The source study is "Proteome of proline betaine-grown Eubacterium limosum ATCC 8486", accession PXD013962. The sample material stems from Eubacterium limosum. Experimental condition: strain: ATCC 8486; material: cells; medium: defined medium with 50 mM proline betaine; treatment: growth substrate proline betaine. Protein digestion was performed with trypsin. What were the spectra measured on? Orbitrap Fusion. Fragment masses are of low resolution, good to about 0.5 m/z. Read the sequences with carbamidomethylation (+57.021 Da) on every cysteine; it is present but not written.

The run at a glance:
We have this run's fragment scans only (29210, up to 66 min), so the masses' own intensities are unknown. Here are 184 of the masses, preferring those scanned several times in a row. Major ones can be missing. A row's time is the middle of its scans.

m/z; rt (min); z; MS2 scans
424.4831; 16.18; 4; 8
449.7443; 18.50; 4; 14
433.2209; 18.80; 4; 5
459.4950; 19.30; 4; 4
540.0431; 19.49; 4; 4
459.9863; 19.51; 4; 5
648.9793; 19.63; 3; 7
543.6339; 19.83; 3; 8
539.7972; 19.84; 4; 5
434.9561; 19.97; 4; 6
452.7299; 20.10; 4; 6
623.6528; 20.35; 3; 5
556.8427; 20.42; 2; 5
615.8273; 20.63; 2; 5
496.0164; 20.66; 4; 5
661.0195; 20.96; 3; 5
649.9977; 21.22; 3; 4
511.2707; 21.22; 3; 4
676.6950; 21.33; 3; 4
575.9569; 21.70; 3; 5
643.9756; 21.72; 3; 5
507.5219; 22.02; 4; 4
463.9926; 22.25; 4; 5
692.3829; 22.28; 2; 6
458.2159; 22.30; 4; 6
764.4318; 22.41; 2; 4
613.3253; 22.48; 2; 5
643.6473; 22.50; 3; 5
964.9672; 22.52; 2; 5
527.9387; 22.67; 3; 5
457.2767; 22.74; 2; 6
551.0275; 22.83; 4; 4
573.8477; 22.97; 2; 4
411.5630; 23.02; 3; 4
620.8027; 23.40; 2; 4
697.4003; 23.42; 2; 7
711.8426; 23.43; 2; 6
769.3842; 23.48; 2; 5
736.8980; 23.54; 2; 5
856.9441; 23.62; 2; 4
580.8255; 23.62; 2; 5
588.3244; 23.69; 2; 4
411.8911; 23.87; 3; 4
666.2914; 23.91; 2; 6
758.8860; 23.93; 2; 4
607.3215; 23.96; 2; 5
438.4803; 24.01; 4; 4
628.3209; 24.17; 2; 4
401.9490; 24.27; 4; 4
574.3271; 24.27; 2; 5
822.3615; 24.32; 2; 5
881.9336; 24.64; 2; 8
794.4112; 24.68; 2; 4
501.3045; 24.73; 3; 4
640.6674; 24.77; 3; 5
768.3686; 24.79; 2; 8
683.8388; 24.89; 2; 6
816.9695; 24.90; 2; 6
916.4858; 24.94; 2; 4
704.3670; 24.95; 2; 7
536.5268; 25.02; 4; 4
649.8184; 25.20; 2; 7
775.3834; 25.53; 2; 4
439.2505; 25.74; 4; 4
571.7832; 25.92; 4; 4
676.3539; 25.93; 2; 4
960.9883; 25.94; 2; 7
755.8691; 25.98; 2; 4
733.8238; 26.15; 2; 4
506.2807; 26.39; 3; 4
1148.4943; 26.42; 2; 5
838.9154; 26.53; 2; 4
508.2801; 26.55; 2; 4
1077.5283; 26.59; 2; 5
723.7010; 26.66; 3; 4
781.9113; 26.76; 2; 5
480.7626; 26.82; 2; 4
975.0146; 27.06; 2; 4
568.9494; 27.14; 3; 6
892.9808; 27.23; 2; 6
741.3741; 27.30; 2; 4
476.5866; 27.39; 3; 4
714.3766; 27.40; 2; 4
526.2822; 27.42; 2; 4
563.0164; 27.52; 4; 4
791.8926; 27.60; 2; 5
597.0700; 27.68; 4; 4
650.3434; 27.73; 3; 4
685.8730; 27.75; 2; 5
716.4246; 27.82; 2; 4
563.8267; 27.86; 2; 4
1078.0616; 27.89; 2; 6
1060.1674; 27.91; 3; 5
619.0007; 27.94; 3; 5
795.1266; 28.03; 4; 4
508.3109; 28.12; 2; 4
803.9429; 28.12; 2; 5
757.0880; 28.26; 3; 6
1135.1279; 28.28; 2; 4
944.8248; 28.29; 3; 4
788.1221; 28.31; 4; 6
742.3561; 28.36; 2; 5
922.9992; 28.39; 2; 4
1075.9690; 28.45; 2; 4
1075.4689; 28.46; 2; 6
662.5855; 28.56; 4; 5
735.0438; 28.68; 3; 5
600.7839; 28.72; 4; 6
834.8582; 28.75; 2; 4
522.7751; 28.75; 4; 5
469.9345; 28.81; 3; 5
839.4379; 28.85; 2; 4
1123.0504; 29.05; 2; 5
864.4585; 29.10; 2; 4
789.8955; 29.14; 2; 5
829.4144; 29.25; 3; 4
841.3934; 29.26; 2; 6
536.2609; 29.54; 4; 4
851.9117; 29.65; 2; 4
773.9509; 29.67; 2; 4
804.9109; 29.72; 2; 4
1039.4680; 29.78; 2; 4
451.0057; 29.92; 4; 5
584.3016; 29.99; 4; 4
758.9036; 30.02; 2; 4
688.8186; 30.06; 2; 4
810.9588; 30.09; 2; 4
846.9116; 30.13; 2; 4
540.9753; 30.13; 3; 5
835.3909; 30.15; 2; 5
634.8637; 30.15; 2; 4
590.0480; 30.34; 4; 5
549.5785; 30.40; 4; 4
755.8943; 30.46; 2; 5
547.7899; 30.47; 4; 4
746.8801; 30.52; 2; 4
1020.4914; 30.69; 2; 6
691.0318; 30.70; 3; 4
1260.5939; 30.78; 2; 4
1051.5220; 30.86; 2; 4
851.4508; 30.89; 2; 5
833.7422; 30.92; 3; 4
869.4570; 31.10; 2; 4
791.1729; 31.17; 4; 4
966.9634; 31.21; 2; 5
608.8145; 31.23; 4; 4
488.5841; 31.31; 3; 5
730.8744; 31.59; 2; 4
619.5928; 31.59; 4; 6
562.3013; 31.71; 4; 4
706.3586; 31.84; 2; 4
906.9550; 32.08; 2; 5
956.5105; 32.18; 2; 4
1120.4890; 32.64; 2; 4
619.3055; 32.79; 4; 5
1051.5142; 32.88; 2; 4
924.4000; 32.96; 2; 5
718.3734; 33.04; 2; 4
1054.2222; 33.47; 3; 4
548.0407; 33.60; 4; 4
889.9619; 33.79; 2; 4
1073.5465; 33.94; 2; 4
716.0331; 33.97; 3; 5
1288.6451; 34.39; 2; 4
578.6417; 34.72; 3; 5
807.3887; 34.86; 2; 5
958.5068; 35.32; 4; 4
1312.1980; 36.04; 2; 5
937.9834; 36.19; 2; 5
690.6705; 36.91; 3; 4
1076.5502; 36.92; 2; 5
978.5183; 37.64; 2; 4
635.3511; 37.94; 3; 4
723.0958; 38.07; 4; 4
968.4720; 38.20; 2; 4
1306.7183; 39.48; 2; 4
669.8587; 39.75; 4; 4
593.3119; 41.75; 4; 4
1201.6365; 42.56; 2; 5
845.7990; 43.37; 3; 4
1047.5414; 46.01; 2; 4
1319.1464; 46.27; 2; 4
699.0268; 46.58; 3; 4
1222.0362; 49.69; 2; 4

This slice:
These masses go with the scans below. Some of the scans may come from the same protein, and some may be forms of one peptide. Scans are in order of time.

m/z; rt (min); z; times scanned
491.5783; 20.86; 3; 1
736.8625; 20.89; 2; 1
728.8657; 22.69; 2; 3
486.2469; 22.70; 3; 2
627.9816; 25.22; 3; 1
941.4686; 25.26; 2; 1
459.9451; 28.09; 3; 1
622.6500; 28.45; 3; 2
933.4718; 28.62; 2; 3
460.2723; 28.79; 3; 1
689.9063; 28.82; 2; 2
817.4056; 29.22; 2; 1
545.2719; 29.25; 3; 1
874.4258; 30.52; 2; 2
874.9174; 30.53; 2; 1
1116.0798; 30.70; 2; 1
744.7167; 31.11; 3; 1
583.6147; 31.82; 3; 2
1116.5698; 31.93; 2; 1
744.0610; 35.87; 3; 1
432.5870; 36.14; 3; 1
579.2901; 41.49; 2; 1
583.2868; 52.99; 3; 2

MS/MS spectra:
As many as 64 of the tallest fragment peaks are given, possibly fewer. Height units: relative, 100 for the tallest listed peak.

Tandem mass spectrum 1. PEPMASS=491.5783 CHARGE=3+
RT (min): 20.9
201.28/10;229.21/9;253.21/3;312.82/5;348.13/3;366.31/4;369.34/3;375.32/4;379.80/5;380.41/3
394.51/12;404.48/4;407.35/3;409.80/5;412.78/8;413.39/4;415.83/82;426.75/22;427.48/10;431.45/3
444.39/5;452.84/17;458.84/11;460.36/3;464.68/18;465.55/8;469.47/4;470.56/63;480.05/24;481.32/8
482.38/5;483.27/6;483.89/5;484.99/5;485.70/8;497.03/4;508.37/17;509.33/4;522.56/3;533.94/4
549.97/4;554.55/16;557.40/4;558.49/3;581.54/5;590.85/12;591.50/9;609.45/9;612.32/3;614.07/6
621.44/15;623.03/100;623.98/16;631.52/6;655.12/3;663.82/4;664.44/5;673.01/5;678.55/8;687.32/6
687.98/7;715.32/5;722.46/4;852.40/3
Fragment ions: 407.35 y3 +LM[+15.9949]K | 508.37 y4 +T | 621.44 y5 +I | 379.80 y6^2+ +H | 497.03 y8^2+ +YA | 554.55 y9^2+ +D | 623.03 y10^2+ +H | 458.84 y11^3+ +E | 229.21 b2 +VE | 366.31 b3 +H | 481.32 b4 +D | 715.32 b6 +YA | 852.40 b7 +H | 426.75 b7^2+ | 533.94 b9^2+ +IT | 201.28 a2 | 509.33 y4 13C
First choice: VEHDYAHITLM[+15.9949]K (0.99)
Protein: Carbon monoxide dehydrogenase (cooS, A0AAC9W304)

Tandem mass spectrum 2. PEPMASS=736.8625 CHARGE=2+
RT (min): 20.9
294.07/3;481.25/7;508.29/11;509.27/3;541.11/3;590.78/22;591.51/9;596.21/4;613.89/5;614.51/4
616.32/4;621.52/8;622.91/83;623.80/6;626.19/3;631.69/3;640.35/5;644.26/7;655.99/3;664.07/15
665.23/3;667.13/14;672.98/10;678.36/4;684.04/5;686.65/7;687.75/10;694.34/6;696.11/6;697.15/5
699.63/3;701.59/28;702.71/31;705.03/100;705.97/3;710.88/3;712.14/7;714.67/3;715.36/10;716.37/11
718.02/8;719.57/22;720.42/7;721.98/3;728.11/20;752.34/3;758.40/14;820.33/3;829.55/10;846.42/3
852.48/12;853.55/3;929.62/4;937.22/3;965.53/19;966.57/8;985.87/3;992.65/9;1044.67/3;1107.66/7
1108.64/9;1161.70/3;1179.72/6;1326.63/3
Same neutral mass as scan 1, in a different charge state and at about the same time. Recurring here: scan 1's b4, b6, b7, y4, y5 and y10^2+.
Fragment ions: 508.29 y4 | 621.52 y5 +I | 758.40 y6 +H | 829.55 y7 +A | 992.65 y8 +Y | 1107.66 y9 +D | 622.91 y10^2+ +H | 687.75 y11^2+ +E | 481.25 b4 | 644.26 b5 +Y | 715.36 b6 +A | 852.48 b7 +H | 965.53 b8 +I | 1179.72 b10 +TL | 1326.63 b11 +M[+15.9949] | 664.07 b11^2+ | 1161.70 b10-18 | 616.32 a5 | 728.11 prec-18^2+ | 509.27 y4 13C | 853.55 b7 13C | 966.57 b8 13C
First choice: VEHDYAHITLM[+15.9949]K (0.99)
Protein: Carbon monoxide dehydrogenase (cooS, A0AAC9W304)

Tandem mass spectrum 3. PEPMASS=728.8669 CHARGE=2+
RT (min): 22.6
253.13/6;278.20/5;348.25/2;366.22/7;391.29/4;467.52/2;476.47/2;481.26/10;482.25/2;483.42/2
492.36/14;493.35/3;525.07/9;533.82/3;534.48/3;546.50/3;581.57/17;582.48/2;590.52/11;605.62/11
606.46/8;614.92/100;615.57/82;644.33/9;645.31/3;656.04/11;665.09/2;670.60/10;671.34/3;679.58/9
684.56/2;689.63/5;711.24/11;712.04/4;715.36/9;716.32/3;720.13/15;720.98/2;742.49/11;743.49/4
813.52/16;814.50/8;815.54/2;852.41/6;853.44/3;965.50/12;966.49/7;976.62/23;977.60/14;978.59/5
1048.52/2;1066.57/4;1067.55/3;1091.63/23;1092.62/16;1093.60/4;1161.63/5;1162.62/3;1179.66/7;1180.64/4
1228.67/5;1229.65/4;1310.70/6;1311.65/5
Relative to scan 2, the neutral mass is about 15.99 Da lighter. The peaks in common include that scan's b4, b5, b6, b7, b8 and b10. Shifted by that mass, divided by the ion's charge: scan 2's b11 to 1310.70, b11^2+ to 656.04, y4 to 492.36, y6 to 742.49, y7 to 813.52.
Fragment ions: 278.20 y2 +MK | 391.29 y3 +L | 492.36 y4 +T | 742.49 y6 +HI | 813.52 y7 +A | 976.62 y8 +Y | 1091.63 y9 +D | 546.50 y9^2+ | 1228.67 y10 +H | 614.92 y10^2+ | 679.58 y11^2+ +E | 366.22 b3 +VEH | 481.26 b4 +D | 644.33 b5 +Y | 715.36 b6 +A | 852.41 b7 +H | 965.50 b8 +I | 1066.57 b9 +T | 1179.66 b10 +L | 590.52 b10^2+ | 1310.70 b11 +M | 656.04 b11^2+ | 670.60 y11-18^2+ | 348.25 b3-18 | 1048.52 b9-18 | 1161.63 b10-18 | 720.13 prec-18^2+ | 482.25 b4 13C | 493.35 y4 13C | 645.31 b5 13C | 716.32 b6 13C | 743.49 y6 13C | 814.50 y7 13C | 853.44 b7 13C | 966.49 b8 13C | 977.60 y8 13C | 1067.55 b9 13C | 1092.62 y9 13C | 1162.62 b10-18 13C | 1180.64 b10 13C | 1229.65 y10 13C | 1311.65 b11 13C
First choice: VEHDYAHITLMK (0.99)
Protein: Carbon monoxide dehydrogenase (cooS, A0AAC9W304)

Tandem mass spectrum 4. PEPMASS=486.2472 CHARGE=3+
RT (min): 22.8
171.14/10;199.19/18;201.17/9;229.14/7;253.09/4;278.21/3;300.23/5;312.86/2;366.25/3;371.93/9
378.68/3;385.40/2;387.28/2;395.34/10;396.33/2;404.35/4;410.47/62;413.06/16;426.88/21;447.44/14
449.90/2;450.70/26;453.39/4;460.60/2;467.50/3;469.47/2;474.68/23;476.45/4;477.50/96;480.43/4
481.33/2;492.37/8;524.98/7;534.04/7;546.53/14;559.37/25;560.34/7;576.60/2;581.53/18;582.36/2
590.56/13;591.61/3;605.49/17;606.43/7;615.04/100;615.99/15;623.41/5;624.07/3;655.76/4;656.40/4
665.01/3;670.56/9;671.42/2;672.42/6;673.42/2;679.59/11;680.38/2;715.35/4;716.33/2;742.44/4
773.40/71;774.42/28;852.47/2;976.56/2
The same neutral mass as scan 3, in a different charge state and at about the same time. Shared peaks include that scan's b11^2+, y2, y4, y6, y8, y9^2+, y10^2+ and y11^2+.
Fragment ions: 278.21 y2 +MK | 492.37 y4 +TL | 605.49 y5 +I | 742.44 y6 +H | 371.93 y6^2+ | 976.56 y8 +YA | 546.53 y9^2+ +D | 615.04 y10^2+ +H | 410.47 y10^3+ | 679.59 y11^2+ +E | 229.14 b2 +VE | 366.25 b3 +H | 715.35 b6 +DYA | 852.47 b7 +H | 426.88 b7^2+ | 534.04 b9^2+ +IT | 590.56 b10^2+ +L | 655.76 b11^2+ +M | 670.56 y11-18^2+ | 581.53 b10-18^2+ | 201.17 a2 | 606.43 y5 13C | 716.33 b6 13C
First choice: VEHDYAHITLMK (0.99)
Protein: Carbon monoxide dehydrogenase (cooS, A0AAC9W304)

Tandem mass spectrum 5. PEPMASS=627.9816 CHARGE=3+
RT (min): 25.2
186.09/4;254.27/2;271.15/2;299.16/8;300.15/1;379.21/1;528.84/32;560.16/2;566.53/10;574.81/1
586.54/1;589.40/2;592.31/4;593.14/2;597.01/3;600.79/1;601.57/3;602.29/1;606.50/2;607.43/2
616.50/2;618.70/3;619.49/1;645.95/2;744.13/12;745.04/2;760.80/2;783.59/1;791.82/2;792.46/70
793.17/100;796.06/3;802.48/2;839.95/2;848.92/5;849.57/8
Fragment ions: 645.95 y11^2+ | 744.13 y13^2+ +PV | 792.46 y14^2+ +P | 528.84 y14^3+ | 848.92 y15^2+ +I | 566.53 y15^3+ | 186.09 b2 +AN | 299.16 b3 +I | 592.31 b6 +PPV | 839.95 y15-18^2+ | 271.15 a3
First choice: ANIPPVLHM[+15.9949]GSCVDISR (0.90)
Protein: Carbon monoxide dehydrogenase (cooS, A0AAC9W304)

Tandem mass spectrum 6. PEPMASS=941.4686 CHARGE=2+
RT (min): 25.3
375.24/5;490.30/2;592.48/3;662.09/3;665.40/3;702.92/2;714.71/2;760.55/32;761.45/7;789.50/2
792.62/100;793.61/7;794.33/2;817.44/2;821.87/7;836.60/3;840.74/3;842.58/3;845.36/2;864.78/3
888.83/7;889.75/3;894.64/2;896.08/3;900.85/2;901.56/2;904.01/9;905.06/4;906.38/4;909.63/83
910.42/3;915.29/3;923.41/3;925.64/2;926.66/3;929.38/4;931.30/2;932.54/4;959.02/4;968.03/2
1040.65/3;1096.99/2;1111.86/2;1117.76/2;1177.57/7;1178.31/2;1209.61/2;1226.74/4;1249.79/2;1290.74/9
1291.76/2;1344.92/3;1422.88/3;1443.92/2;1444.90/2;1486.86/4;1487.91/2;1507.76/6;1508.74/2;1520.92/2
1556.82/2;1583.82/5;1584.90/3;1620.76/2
Fragment ions: 375.24 y3 +ISR | 490.30 y4 +D | 1040.65 y9 | 1177.57 y10 +H | 1290.74 y11 +L | 1486.86 y13 +PV | 1583.82 y14 +P | 792.62 y14^2+ | 592.48 b6 | 842.58 b8 +LH | 1507.76 b14 | 1620.76 b15 +I | 932.54 prec-18^2+ | 1291.76 y11 13C | 1487.91 y13 13C | 1508.74 b14 13C | 1584.90 y14 13C
First choice: ANIPPVLHM[+15.9949]GSCVDISR (0.99)
Protein: Carbon monoxide dehydrogenase (cooS, A0AAC9W304)

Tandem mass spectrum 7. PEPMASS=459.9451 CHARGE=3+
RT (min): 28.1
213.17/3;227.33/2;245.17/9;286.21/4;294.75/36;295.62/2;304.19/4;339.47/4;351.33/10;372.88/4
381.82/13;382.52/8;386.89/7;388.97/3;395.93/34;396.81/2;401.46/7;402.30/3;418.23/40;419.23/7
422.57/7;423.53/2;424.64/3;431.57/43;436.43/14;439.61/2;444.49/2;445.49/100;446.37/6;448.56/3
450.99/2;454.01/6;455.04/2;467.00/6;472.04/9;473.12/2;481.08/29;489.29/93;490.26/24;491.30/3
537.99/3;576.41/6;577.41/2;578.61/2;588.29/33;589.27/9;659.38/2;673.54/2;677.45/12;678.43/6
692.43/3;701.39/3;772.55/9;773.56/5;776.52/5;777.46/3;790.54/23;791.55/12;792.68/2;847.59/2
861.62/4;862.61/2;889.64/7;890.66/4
Fragment ions: 304.19 y2 +ER | 418.23 y3 +N | 489.29 y4 +A | 245.17 y4^2+ | 588.29 y5 +V | 294.75 y5^2+ | 701.39 y6 +L | 351.33 y6^2+ | 677.45 b6 | 790.54 b7 +L | 395.93 b7^2+ | 889.64 b8 +V | 445.49 b8^2+ | 481.08 b9^2+ +A | 537.99 b10^2+ +N | 286.21 y2-18 | 772.55 b7-18 | 436.43 b8-18^2+ | 472.04 b9-18^2+ | 419.23 y3 13C | 490.26 y4 13C | 589.27 y5 13C | 678.43 b6 13C | 773.56 b7-18 13C | 791.55 b7 13C | 890.66 b8 13C
First choice: ILHLVTLVANER (0.99)
Protein: Carbon monoxide dehydrogenase (cooS, A0AAC9W304)

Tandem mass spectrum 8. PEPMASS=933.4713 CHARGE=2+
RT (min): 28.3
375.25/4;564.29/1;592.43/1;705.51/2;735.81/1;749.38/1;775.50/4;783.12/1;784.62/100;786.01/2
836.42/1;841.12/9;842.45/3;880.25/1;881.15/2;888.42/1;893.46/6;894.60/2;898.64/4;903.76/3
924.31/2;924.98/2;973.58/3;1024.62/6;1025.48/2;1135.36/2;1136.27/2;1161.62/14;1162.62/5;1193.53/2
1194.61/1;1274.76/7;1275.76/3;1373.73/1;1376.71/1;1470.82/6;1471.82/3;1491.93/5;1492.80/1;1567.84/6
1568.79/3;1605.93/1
Relative to scan 6, the neutral mass is about 15.99 Da lighter. The peaks in common include that scan's b6, b8 and y3. Moved by the same mass: scan 6's b14 to 1491.93, y9 to 1024.62, y10 to 1161.62, y11 to 1274.76, y13 to 1470.82.
Fragment ions: 375.25 y3 +ISR | 893.46 y8 | 1024.62 y9 +M | 1161.62 y10 +H | 1274.76 y11 +L | 1470.82 y13 +PV | 1567.84 y14 +P | 784.62 y14^2+ | 841.12 y15^2+ +I | 592.43 b6 | 705.51 b7 +L | 842.45 b8 +H | 973.58 b9 +M | 1376.71 b13 | 1491.93 b14 +D | 775.50 y14-18^2+ | 894.60 y8 13C | 1025.48 y9 13C | 1162.62 y10 13C | 1275.76 y11 13C | 1471.82 y13 13C | 1492.80 b14 13C | 1568.79 y14 13C
First choice: ANIPPVLHMGSCVDISR (0.99)
Protein: Carbon monoxide dehydrogenase (cooS, A0AAC9W304)

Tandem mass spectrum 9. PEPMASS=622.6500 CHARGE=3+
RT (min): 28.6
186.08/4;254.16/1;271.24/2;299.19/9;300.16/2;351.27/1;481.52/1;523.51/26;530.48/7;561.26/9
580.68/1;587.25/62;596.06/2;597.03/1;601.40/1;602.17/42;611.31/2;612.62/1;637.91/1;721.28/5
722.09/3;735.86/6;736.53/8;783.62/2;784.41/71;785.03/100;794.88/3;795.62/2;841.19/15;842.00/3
Against scan 5, the neutral mass is about 15.99 Da lighter. Recurring here: that scan's b2 and b3. Shifted by that mass, divided by the ion's charge: scan 5's y13^2+ to 735.86, y14^2+ to 784.41, y14^3+ to 523.51, y15^2+ to 841.19, y15^3+ to 561.26.
Fragment ions: 735.86 y13^2+ | 784.41 y14^2+ +P | 523.51 y14^3+ | 841.19 y15^2+ +I | 561.26 y15^3+ | 186.08 b2 +AN | 299.19 b3 +I | 271.24 a3
First choice: ANIPPVLHMGSCVDISR (0.90)
Protein: Carbon monoxide dehydrogenase (cooS, A0AAC9W304)

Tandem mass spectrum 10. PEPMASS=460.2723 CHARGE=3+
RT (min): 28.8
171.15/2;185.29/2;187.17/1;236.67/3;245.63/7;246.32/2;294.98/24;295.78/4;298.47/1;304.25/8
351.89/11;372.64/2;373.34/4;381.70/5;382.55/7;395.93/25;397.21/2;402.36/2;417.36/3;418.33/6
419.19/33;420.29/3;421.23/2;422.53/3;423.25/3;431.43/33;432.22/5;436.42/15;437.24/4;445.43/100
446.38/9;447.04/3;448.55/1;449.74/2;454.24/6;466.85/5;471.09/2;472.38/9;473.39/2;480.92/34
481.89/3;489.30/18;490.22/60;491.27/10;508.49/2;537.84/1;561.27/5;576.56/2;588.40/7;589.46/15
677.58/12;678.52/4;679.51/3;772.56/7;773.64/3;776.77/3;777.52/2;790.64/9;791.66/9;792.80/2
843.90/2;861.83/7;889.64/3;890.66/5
Relative to scan 7, this peptide measures about 0.98 Da heavier. The peaks in common include scan 7's b6, b7, b7^2+, b8, b8^2+, b9^2+ and y2.
Fragment ions: 304.25 y2 +ER | 419.19 y3 +N[+0.9840] | 490.22 y4 +A | 589.46 y5 +V | 351.89 y6^2+ +L | 576.56 b5 | 677.58 b6 +T | 790.64 b7 +L | 395.93 b7^2+ | 889.64 b8 +V | 445.43 b8^2+ | 480.92 b9^2+ +A | 772.56 b7-18 | 436.42 b8-18^2+ | 420.29 y3 13C | 491.27 y4 13C | 678.52 b6 13C | 773.64 b7-18 13C
First choice: ILHLVTLVAN[+0.9840]ER (0.95)
Protein: Carbon monoxide dehydrogenase (cooS, A0AAC9W304)

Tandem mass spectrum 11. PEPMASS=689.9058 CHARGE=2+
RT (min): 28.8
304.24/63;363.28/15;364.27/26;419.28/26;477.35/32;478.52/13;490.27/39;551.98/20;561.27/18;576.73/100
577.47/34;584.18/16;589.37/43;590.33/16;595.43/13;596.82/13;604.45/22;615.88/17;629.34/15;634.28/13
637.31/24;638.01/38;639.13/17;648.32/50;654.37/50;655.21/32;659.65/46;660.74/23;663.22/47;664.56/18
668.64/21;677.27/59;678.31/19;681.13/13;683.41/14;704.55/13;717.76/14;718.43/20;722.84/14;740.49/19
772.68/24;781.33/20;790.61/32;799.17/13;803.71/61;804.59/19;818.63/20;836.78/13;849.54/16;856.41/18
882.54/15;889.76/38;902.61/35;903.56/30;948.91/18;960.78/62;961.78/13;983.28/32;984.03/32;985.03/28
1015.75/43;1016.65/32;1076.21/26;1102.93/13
The same neutral mass as scan 10, at another charge and at about the same time. Recurring here: scan 10's b7, b8, y2, y3, y4 and y5.
Fragment ions: 304.24 y2 +ER | 419.28 y3 +N[+0.9840] | 490.27 y4 +A | 589.37 y5 +V | 803.71 y7 +TL | 902.61 y8 +V | 1015.75 y9 +L | 364.27 b3 +ILH | 477.35 b4 +L | 790.61 b7 +VTL | 889.76 b8 +V | 960.78 b9 +A | 772.68 b7-18 | 681.13 prec-18^2+ | 478.52 b4 13C | 590.33 y5 13C | 804.59 y7 13C | 961.78 b9 13C | 1016.65 y9 13C
First choice: ILHLVTLVAN[+0.9840]ER (0.95)
Protein: Carbon monoxide dehydrogenase (cooS, A0AAC9W304)

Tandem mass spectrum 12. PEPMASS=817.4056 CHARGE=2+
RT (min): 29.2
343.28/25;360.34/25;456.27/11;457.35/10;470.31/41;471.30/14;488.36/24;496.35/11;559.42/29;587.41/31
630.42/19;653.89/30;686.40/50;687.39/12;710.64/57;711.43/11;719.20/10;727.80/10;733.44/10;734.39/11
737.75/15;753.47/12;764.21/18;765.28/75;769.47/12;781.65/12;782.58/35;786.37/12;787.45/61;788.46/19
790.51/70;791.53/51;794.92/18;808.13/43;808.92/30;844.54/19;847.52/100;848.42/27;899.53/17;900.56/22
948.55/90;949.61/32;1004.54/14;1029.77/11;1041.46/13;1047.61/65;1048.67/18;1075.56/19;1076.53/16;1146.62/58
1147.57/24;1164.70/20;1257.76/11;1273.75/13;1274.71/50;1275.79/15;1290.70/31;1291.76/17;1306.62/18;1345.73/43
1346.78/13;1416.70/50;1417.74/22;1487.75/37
Fragment ions: 360.34 y4 | 559.42 y6 +AQ | 630.42 y7 +A | 790.51 y8 +C | 847.52 y9 +G | 948.55 y10 +T | 1047.61 y11 +V | 1306.62 y13 +CV | 653.89 y13^2+ | 710.64 y14^2+ +I | 587.41 b5 | 686.40 b6 +V | 787.45 b7 +T | 844.54 b8 +G | 1004.54 b9 +C | 1075.56 b10 +A | 1274.71 b12 +AQ | 1345.73 b13 +A | 1416.70 b14 +A | 1487.75 b15 +A | 343.28 y4-17 | 769.47 b7-18 | 470.31 b4-18 or y5-18 | 488.36 y5 or b4 | 1146.62 y12 or b11 | 687.39 b6 13C | 788.46 b7 13C | 848.42 y9 13C | 949.61 y10 13C | 1048.67 y11 13C | 1076.53 b10 13C | 1275.79 b12 13C | 1346.78 b13 13C | 1417.74 b14 13C
First choice: DVICVVTGCAAQAAAK (0.99)
Protein: Carbon monoxide dehydrogenase (cooS, A0AAC9W304)

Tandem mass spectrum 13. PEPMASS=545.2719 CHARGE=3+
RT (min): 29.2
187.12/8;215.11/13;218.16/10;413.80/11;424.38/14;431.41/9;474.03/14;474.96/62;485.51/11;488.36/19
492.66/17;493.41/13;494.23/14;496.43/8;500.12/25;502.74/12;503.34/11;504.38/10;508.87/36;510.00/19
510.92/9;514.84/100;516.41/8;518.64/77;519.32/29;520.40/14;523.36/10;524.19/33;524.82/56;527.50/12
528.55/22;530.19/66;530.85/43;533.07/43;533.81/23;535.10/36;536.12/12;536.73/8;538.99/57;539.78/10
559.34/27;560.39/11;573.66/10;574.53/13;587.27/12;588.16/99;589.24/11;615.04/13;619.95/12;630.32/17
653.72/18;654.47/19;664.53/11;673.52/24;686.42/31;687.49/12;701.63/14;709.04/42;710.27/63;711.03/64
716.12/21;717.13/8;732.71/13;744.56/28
The same neutral mass as scan 12, at another charge and at about the same time. The peaks in common include that scan's b5, b6, y6, y7 and y14^2+.
Fragment ions: 218.16 y2 +AK | 559.34 y6 | 630.32 y7 +A | 424.38 y9^2+ +GC | 474.96 y10^2+ +T | 524.19 y11^2+ +V | 710.27 y14^2+ +ICV | 215.11 b2 +DV | 587.27 b5 +ICV | 686.42 b6 +V | 502.74 b9^2+ +TGC | 673.52 b13^2+ | 709.04 b14^2+ +A | 744.56 b15^2+ +A | 187.12 a2 | 488.36 y5 or b4 | 573.66 y12^2+ or b11^2+ | 560.39 y6 13C | 687.49 b6 13C
First choice: DVICVVTGCAAQAAAK (0.99)
Protein: Carbon monoxide dehydrogenase (cooS, A0AAC9W304)

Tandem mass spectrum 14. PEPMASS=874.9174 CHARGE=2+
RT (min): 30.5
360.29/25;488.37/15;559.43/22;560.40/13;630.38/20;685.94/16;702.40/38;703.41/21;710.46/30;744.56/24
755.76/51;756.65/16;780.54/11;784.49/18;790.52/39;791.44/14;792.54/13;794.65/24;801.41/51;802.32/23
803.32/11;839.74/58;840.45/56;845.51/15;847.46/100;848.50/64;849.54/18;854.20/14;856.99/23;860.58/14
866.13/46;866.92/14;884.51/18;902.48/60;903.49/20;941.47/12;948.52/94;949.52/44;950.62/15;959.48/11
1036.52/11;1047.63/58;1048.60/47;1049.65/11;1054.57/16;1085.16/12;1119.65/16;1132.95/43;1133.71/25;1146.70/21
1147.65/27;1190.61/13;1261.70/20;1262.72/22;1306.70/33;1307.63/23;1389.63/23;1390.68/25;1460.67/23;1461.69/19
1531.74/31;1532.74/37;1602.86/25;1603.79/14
Relative to scan 12, this peptide measures about 115.02 Da heavier. Shared peaks include scan 12's y6, y7, y8, y9, y10, y11, y13 and y14^2+. Moved by the same mass: scan 12's b5 to 702.40 (b6 here), b6 to 801.41 (b7 here), b7 to 902.48 (b8 here), b8 to 959.48 (b9 here), b9 to 1119.65 (b10 here).
Fragment ions: 360.29 y4 | 488.37 y5 +Q | 559.43 y6 +A | 630.38 y7 +A | 790.52 y8 +C | 847.46 y9 +G | 948.52 y10 +T | 1047.63 y11 +V | 1146.70 y12 +V | 1306.70 y13 +C | 710.46 y14^2+ +I | 702.40 b6 | 801.41 b7 +V | 902.48 b8 +T | 959.48 b9 +G | 1119.65 b10 +C | 1190.61 b11 +A | 1261.70 b12 +A | 1389.63 b13 +Q | 1460.67 b14 +A | 1531.74 b15 +A | 1602.86 b16 +A | 784.49 b7-17 | 884.51 b8-18 | 941.47 b9-18 | 866.13 prec-18^2+ | 703.41 b6 13C | 791.44 y8 13C | 802.32 b7 13C | 848.50 y9 13C | 903.49 b8 13C | 949.52 y10 13C | 1048.60 y11 13C | 1307.63 y13 13C | 1461.69 b14 13C | 1532.74 b15 13C | 1603.79 b16 13C
First choice: N[+0.9840]DVICVVTGCAAQAAAK (0.98)
Protein: Carbon monoxide dehydrogenase (cooS, A0AAC9W304)

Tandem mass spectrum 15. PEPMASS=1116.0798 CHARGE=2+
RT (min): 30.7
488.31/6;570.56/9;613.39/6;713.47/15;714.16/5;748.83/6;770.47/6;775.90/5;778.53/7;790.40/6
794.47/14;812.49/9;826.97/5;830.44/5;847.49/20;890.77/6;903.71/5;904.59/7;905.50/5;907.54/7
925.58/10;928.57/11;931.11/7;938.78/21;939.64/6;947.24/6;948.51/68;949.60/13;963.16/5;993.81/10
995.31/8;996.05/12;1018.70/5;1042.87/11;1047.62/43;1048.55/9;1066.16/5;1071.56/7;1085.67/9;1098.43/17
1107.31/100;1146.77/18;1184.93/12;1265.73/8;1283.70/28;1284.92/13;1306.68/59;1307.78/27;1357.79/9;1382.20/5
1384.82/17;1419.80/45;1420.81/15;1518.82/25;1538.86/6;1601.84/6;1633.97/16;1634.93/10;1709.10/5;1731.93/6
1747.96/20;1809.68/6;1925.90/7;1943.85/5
Relative to scan 12, the neutral mass is about 597.35 Da heavier. The peaks in common include scan 12's y8, y9, y10, y11 and y13. Moved by the same mass: that scan's b6 to 1283.70 (b11 here), b7 to 1384.82 (b12 here), b9 to 1601.84 (b14 here).
Fragment ions: 488.31 y5 | 790.40 y8 +CAA | 847.49 y9 +G | 948.51 y10 +T | 1047.62 y11 +V | 1146.77 y12 +V | 1306.68 y13 +C | 1419.80 y14 +I | 1518.82 y15 +V | 1633.97 y16 +D | 1747.96 y17 +N | 938.78 y18^2+ +K | 995.31 y19^2+ +I | 713.47 b6 | 812.49 b7 +V | 925.58 b8 +I | 1085.67 b9 +C | 1283.70 b11 +VV | 1384.82 b12 +T | 1601.84 b14 +GC | 613.39 y7-17 | 830.44 y9-17 | 794.47 b7-18 | 907.54 b8-18 | 1265.73 b11-18 | 1925.90 b18-17 | 570.56 a5 | 1107.31 prec-18^2+ | 949.60 y10 13C | 1048.55 y11 13C | 1307.78 y13 13C | 1420.81 y14 13C | 1634.93 y16 13C
First choice: ELIKNDVICVVTGCAAQAAAK (0.99)
Protein: Carbon monoxide dehydrogenase (cooS, A0AAC9W304)

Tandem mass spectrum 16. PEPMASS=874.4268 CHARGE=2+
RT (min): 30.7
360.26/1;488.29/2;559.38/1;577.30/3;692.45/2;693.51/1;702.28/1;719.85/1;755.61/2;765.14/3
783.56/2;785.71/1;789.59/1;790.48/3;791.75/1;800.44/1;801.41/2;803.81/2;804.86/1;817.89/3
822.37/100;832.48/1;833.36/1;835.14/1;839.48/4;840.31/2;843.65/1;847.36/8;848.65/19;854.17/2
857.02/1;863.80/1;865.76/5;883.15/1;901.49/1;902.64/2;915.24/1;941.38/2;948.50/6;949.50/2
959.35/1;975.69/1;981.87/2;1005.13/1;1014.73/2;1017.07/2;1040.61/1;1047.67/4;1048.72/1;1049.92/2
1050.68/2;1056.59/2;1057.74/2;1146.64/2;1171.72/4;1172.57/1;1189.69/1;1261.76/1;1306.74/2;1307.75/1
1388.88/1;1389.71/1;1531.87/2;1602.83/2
Compared with scan 14, the neutral mass is about 0.98 Da lighter. Shared peaks include scan 14's y8, y9, y10 and y11.
Fragment ions: 790.48 y8 | 847.36 y9 +G | 948.50 y10 +T | 1047.67 y11 +V | 1171.72 b11-18 | 949.50 y10 13C | 1048.72 y11 13C
First choice: NDVICVVTGCAAQAAAK (0.99)
Protein: Carbon monoxide dehydrogenase (cooS, A0AAC9W304)

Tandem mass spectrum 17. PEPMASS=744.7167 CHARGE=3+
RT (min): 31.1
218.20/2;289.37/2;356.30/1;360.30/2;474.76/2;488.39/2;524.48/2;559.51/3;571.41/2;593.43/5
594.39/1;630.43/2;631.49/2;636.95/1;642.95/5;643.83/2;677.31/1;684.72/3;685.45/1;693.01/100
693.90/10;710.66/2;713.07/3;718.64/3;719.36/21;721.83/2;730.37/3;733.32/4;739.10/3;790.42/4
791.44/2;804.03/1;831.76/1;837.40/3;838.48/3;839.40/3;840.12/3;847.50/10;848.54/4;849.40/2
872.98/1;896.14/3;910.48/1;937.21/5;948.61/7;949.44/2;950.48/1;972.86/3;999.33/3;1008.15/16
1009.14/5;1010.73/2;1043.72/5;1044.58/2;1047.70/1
Against scan 15, this peptide measures about 0.98 Da heavier. Shared peaks include that scan's y8, y9 and y10.
Fragment ions: 559.51 y6 | 630.43 y7 +A | 790.42 y8 +C | 847.50 y9 +G | 948.61 y10 +T | 593.43 b10^2+ | 642.95 b11^2+ +V | 693.01 b12^2+ +T | 937.21 b17^2+ | 972.86 b18^2+ +A | 1008.15 b19^2+ +A | 791.44 y8 13C | 848.54 y9 13C | 949.44 y10 13C
First choice: ELIKN[+0.9840]DVICVVTGCAAQAAAK (0.80) or other (0.20)
Protein: Carbon monoxide dehydrogenase (cooS, A0AAC9W304), if the peptide is right

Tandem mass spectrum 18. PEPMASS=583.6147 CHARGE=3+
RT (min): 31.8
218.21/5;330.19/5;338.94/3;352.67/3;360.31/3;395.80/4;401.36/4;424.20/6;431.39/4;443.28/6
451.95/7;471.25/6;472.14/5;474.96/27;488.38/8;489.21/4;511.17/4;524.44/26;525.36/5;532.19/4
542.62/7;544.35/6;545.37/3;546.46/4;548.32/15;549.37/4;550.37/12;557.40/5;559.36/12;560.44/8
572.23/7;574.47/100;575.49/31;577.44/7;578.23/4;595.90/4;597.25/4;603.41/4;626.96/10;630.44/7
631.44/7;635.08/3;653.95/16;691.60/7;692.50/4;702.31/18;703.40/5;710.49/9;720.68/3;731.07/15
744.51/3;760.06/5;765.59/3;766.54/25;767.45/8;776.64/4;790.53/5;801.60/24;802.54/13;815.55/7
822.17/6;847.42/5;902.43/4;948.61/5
Same neutral mass as scan 14, in a different charge state. Shared peaks include that scan's y4, y5, y6, y7, y8, y9, y10 and y14^2+.
Fragment ions: 218.21 y2 +AK | 360.31 y4 +AA | 488.38 y5 +Q | 559.36 y6 +A | 630.44 y7 +A | 790.53 y8 +C | 395.80 y8^2+ | 847.42 y9 +G | 948.61 y10 +T | 474.96 y10^2+ | 524.44 y11^2+ +V | 653.95 y13^2+ +CV | 710.49 y14^2+ +I | 760.06 y15^2+ +V | 330.19 b3 +N[+0.9840]DV | 443.28 b4 +I | 603.41 b5 +C | 702.31 b6 +V | 801.60 b7 +V | 902.43 b8 +T | 731.07 b14^2+ | 766.54 b15^2+ +A | 703.40 b6 13C | 802.54 b7 13C
First choice: N[+0.9840]DVICVVTGCAAQAAAK (0.98)
Protein: Carbon monoxide dehydrogenase (cooS, A0AAC9W304)

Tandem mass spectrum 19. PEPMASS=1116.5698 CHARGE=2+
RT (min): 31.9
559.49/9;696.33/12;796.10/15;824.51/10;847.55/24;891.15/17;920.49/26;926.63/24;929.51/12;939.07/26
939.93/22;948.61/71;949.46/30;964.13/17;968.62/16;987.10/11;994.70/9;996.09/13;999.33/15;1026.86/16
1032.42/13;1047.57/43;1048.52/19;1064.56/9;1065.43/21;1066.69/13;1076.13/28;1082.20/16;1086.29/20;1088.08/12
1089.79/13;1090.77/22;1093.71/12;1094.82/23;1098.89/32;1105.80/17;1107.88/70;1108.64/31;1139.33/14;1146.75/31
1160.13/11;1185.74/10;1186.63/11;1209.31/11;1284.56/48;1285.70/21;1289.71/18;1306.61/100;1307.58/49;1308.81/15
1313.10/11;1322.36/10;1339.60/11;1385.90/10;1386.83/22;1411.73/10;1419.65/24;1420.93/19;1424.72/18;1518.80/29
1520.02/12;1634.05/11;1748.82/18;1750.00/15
Relative to scan 15, the neutral mass is about 0.98 Da heavier. The peaks in common include scan 15's y10, y11, y12, y13, y14, y15, y16 and y18^2+.
Fragment ions: 559.49 y6 | 847.55 y9 +GCA | 948.61 y10 +T | 1047.57 y11 +V | 1146.75 y12 +V | 1306.61 y13 +C | 1419.65 y14 +I | 1518.80 y15 +V | 1634.05 y16 +D | 1748.82 y17 +N[+0.9840] | 939.07 y18^2+ +K | 926.63 b8 | 1185.74 b10 +CV | 1284.56 b11 +V | 1385.90 b12 +T | 1289.71 y13-17 | 696.33 b6-18 | 1424.72 b13-18 | 1107.88 prec-18^2+ | 949.46 y10 13C | 1048.52 y11 13C | 1285.70 b11 13C | 1307.58 y13 13C | 1750.00 y17 13C
First choice: ELIKN[+0.9840]DVICVVTGCAAQAAAK (0.95)
Protein: Carbon monoxide dehydrogenase (cooS, A0AAC9W304)

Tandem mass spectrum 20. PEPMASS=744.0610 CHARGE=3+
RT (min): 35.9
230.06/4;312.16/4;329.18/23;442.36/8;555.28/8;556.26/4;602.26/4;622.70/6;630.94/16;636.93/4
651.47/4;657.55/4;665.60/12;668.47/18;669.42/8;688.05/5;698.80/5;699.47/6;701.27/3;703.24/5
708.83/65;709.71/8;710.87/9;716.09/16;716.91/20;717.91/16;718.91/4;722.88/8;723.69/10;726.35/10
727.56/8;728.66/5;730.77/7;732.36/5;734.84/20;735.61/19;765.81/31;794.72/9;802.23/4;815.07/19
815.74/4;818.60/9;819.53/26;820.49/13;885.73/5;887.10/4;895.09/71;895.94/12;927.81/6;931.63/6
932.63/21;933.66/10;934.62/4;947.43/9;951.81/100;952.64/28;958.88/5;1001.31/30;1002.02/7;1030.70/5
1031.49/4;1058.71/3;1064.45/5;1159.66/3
Relative to scan 18, this peptide measures about 481.34 Da heavier. Shifted by that mass, divided by the ion's charge: scan 18's y8^2+ to 636.93 (y13^2+ here), y10^2+ to 716.09 (y15^2+ here), y13^2+ to 895.09 (y18^2+ here).
Fragment ions: 636.93 y13^2+ | 665.60 y14^2+ +G | 716.09 y15^2+ +T | 815.07 y17^2+ +VV | 895.09 y18^2+ +C | 951.81 y19^2+ +I | 1001.31 y20^2+ +V | 1058.71 y21^2+ +D | 230.06 b2 +ND | 329.18 b3 +V | 442.36 b4 +I | 602.26 b5 +C | 701.27 b6 +V | 630.94 b12^2+ | 312.16 b3-17 | 765.81 b15^2+ or y16^2+
First choice: NDVICVVTGCAAQAAAKAGLLK (0.90)
Protein: Carbon monoxide dehydrogenase (cooS, A0AAC9W304)

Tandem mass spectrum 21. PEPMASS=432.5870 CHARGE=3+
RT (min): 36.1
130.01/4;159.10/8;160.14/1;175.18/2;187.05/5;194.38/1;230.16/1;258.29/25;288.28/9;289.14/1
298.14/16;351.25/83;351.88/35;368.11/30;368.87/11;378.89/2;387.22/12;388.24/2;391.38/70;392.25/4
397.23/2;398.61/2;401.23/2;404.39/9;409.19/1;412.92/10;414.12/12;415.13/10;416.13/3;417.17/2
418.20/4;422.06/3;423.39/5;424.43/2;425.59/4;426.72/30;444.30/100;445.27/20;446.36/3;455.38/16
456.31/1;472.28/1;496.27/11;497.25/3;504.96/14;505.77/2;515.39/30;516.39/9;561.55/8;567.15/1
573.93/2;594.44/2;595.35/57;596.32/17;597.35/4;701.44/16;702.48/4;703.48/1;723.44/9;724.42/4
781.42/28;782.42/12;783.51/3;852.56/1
Fragment ions: 175.18 y1 +R | 288.28 y2 +L | 387.22 y3 +V | 444.30 y4 +G | 515.39 y5 +A | 258.29 y5^2+ | 701.44 y6 +W | 351.25 y6^2+ | 496.27 b5 | 595.35 b6 +V | 298.14 b6^2+ | 781.42 b7 +W | 391.38 b7^2+ | 455.38 b9^2+ +AG | 504.96 b10^2+ +V | 561.55 b11^2+ +L | 159.10 imm W | 388.24 y3 13C | 445.27 y4 13C | 497.25 b5 13C | 516.39 y5 13C | 596.32 b6 13C | 702.48 y6 13C | 782.42 b7 13C
First choice: PLGDLVWAGVLR (0.99)
Protein: Carbon monoxide dehydrogenase (cooS, A0AAC9W304)

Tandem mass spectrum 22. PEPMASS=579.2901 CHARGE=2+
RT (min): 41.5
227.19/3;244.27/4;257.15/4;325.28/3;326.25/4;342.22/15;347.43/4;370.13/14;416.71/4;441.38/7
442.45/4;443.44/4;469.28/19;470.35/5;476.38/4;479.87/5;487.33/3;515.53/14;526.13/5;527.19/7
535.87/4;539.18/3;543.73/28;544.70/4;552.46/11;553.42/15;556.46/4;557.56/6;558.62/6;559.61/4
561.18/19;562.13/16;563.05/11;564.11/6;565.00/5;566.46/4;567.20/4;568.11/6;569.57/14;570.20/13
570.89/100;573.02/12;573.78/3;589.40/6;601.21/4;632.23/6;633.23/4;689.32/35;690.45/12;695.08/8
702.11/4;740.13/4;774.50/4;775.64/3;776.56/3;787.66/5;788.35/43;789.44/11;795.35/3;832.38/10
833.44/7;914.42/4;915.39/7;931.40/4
Fragment ions: 244.27 y2 +PK | 632.23 y5 +CNN | 689.32 y6 +G | 788.35 y7 +V | 515.53 y10^2+ +AGI | 257.15 b4 | 370.13 b5 +I | 469.28 b6 +V | 914.42 b10 | 227.19 y2-17 | 342.22 a5 | 570.20 prec-18^2+ | 470.35 b6 13C | 690.45 y6 13C | 789.44 y7 13C
First choice: GAAGIVGCNNPK (0.99)
Protein: Carbon monoxide dehydrogenase (cooS, A0AAC9W304)

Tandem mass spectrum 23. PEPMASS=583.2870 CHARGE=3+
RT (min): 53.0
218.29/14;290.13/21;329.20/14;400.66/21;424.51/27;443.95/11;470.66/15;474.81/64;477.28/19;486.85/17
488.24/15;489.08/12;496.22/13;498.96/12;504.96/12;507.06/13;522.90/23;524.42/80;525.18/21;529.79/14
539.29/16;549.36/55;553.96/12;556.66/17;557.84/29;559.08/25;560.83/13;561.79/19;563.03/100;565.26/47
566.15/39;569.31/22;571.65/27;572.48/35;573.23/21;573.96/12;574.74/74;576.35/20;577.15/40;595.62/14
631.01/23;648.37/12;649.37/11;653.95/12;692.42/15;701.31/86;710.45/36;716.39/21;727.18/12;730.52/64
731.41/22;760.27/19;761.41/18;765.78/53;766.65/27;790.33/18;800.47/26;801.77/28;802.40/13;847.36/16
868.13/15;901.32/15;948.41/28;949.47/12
Same neutral mass as scan 16, at another charge, but 22 min later. Recurring here: that scan's y8, y9 and y10.
Fragment ions: 218.29 y2 +AK | 488.24 y5 +QAA | 790.33 y8 +CAA | 847.36 y9 +G | 424.51 y9^2+ | 948.41 y10 +T | 474.81 y10^2+ | 524.42 y11^2+ +V | 573.96 y12^2+ +V | 653.95 y13^2+ +C | 710.45 y14^2+ +I | 329.20 b3 +NDV | 701.31 b6 +ICV | 800.47 b7 +V | 901.32 b8 +T | 631.01 b12^2+ | 730.52 b14^2+ +QA | 765.78 b15^2+ +A | 949.47 y10 13C
First choice: NDVICVVTGCAAQAAAK (0.99)
Protein: Carbon monoxide dehydrogenase (cooS, A0AAC9W304)

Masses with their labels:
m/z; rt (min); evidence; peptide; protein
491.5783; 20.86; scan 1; VEHDYAHITLM[+15.9949]K; cooS
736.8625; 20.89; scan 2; VEHDYAHITLM[+15.9949]K; cooS
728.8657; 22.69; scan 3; VEHDYAHITLMK; cooS
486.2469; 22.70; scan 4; VEHDYAHITLMK; cooS
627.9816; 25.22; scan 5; ANIPPVLHM[+15.9949]GSCVDISR; cooS
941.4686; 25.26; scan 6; ANIPPVLHM[+15.9949]GSCVDISR; cooS
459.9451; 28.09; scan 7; ILHLVTLVANER; cooS
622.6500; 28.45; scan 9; ANIPPVLHMGSCVDISR; cooS
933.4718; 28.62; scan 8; ANIPPVLHMGSCVDISR; cooS
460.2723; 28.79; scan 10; ILHLVTLVAN[+0.9840]ER; cooS
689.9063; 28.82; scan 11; ILHLVTLVAN[+0.9840]ER; cooS
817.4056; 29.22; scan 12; DVICVVTGCAAQAAAK; cooS
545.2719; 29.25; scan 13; DVICVVTGCAAQAAAK; cooS
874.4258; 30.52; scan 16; NDVICVVTGCAAQAAAK; cooS
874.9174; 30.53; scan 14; N[+0.9840]DVICVVTGCAAQAAAK; cooS
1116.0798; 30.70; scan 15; ELIKNDVICVVTGCAAQAAAK; cooS
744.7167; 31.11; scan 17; ELIKN[+0.9840]DVICVVTGCAAQAAAK (uncertain); cooS, if the peptide is right
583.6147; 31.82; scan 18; N[+0.9840]DVICVVTGCAAQAAAK; cooS
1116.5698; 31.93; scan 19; ELIKN[+0.9840]DVICVVTGCAAQAAAK; cooS
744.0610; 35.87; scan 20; NDVICVVTGCAAQAAAKAGLLK; cooS
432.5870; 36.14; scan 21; PLGDLVWAGVLR; cooS
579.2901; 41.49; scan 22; GAAGIVGCNNPK; cooS
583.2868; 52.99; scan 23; NDVICVVTGCAAQAAAK; cooS

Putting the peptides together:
- Scans 1, 2, 3, 4, 5, 6, 7, 8, 9, 10, 11, 12, 13, 14, 15, 16, 18, 19, 20, 21, 22 and 23: 9 peptides of Carbon monoxide dehydrogenase (cooS, A0AAC9W304). These scans cover residues 433-494 and 512-540 of its 631 residues. Scan 17 may belong here too.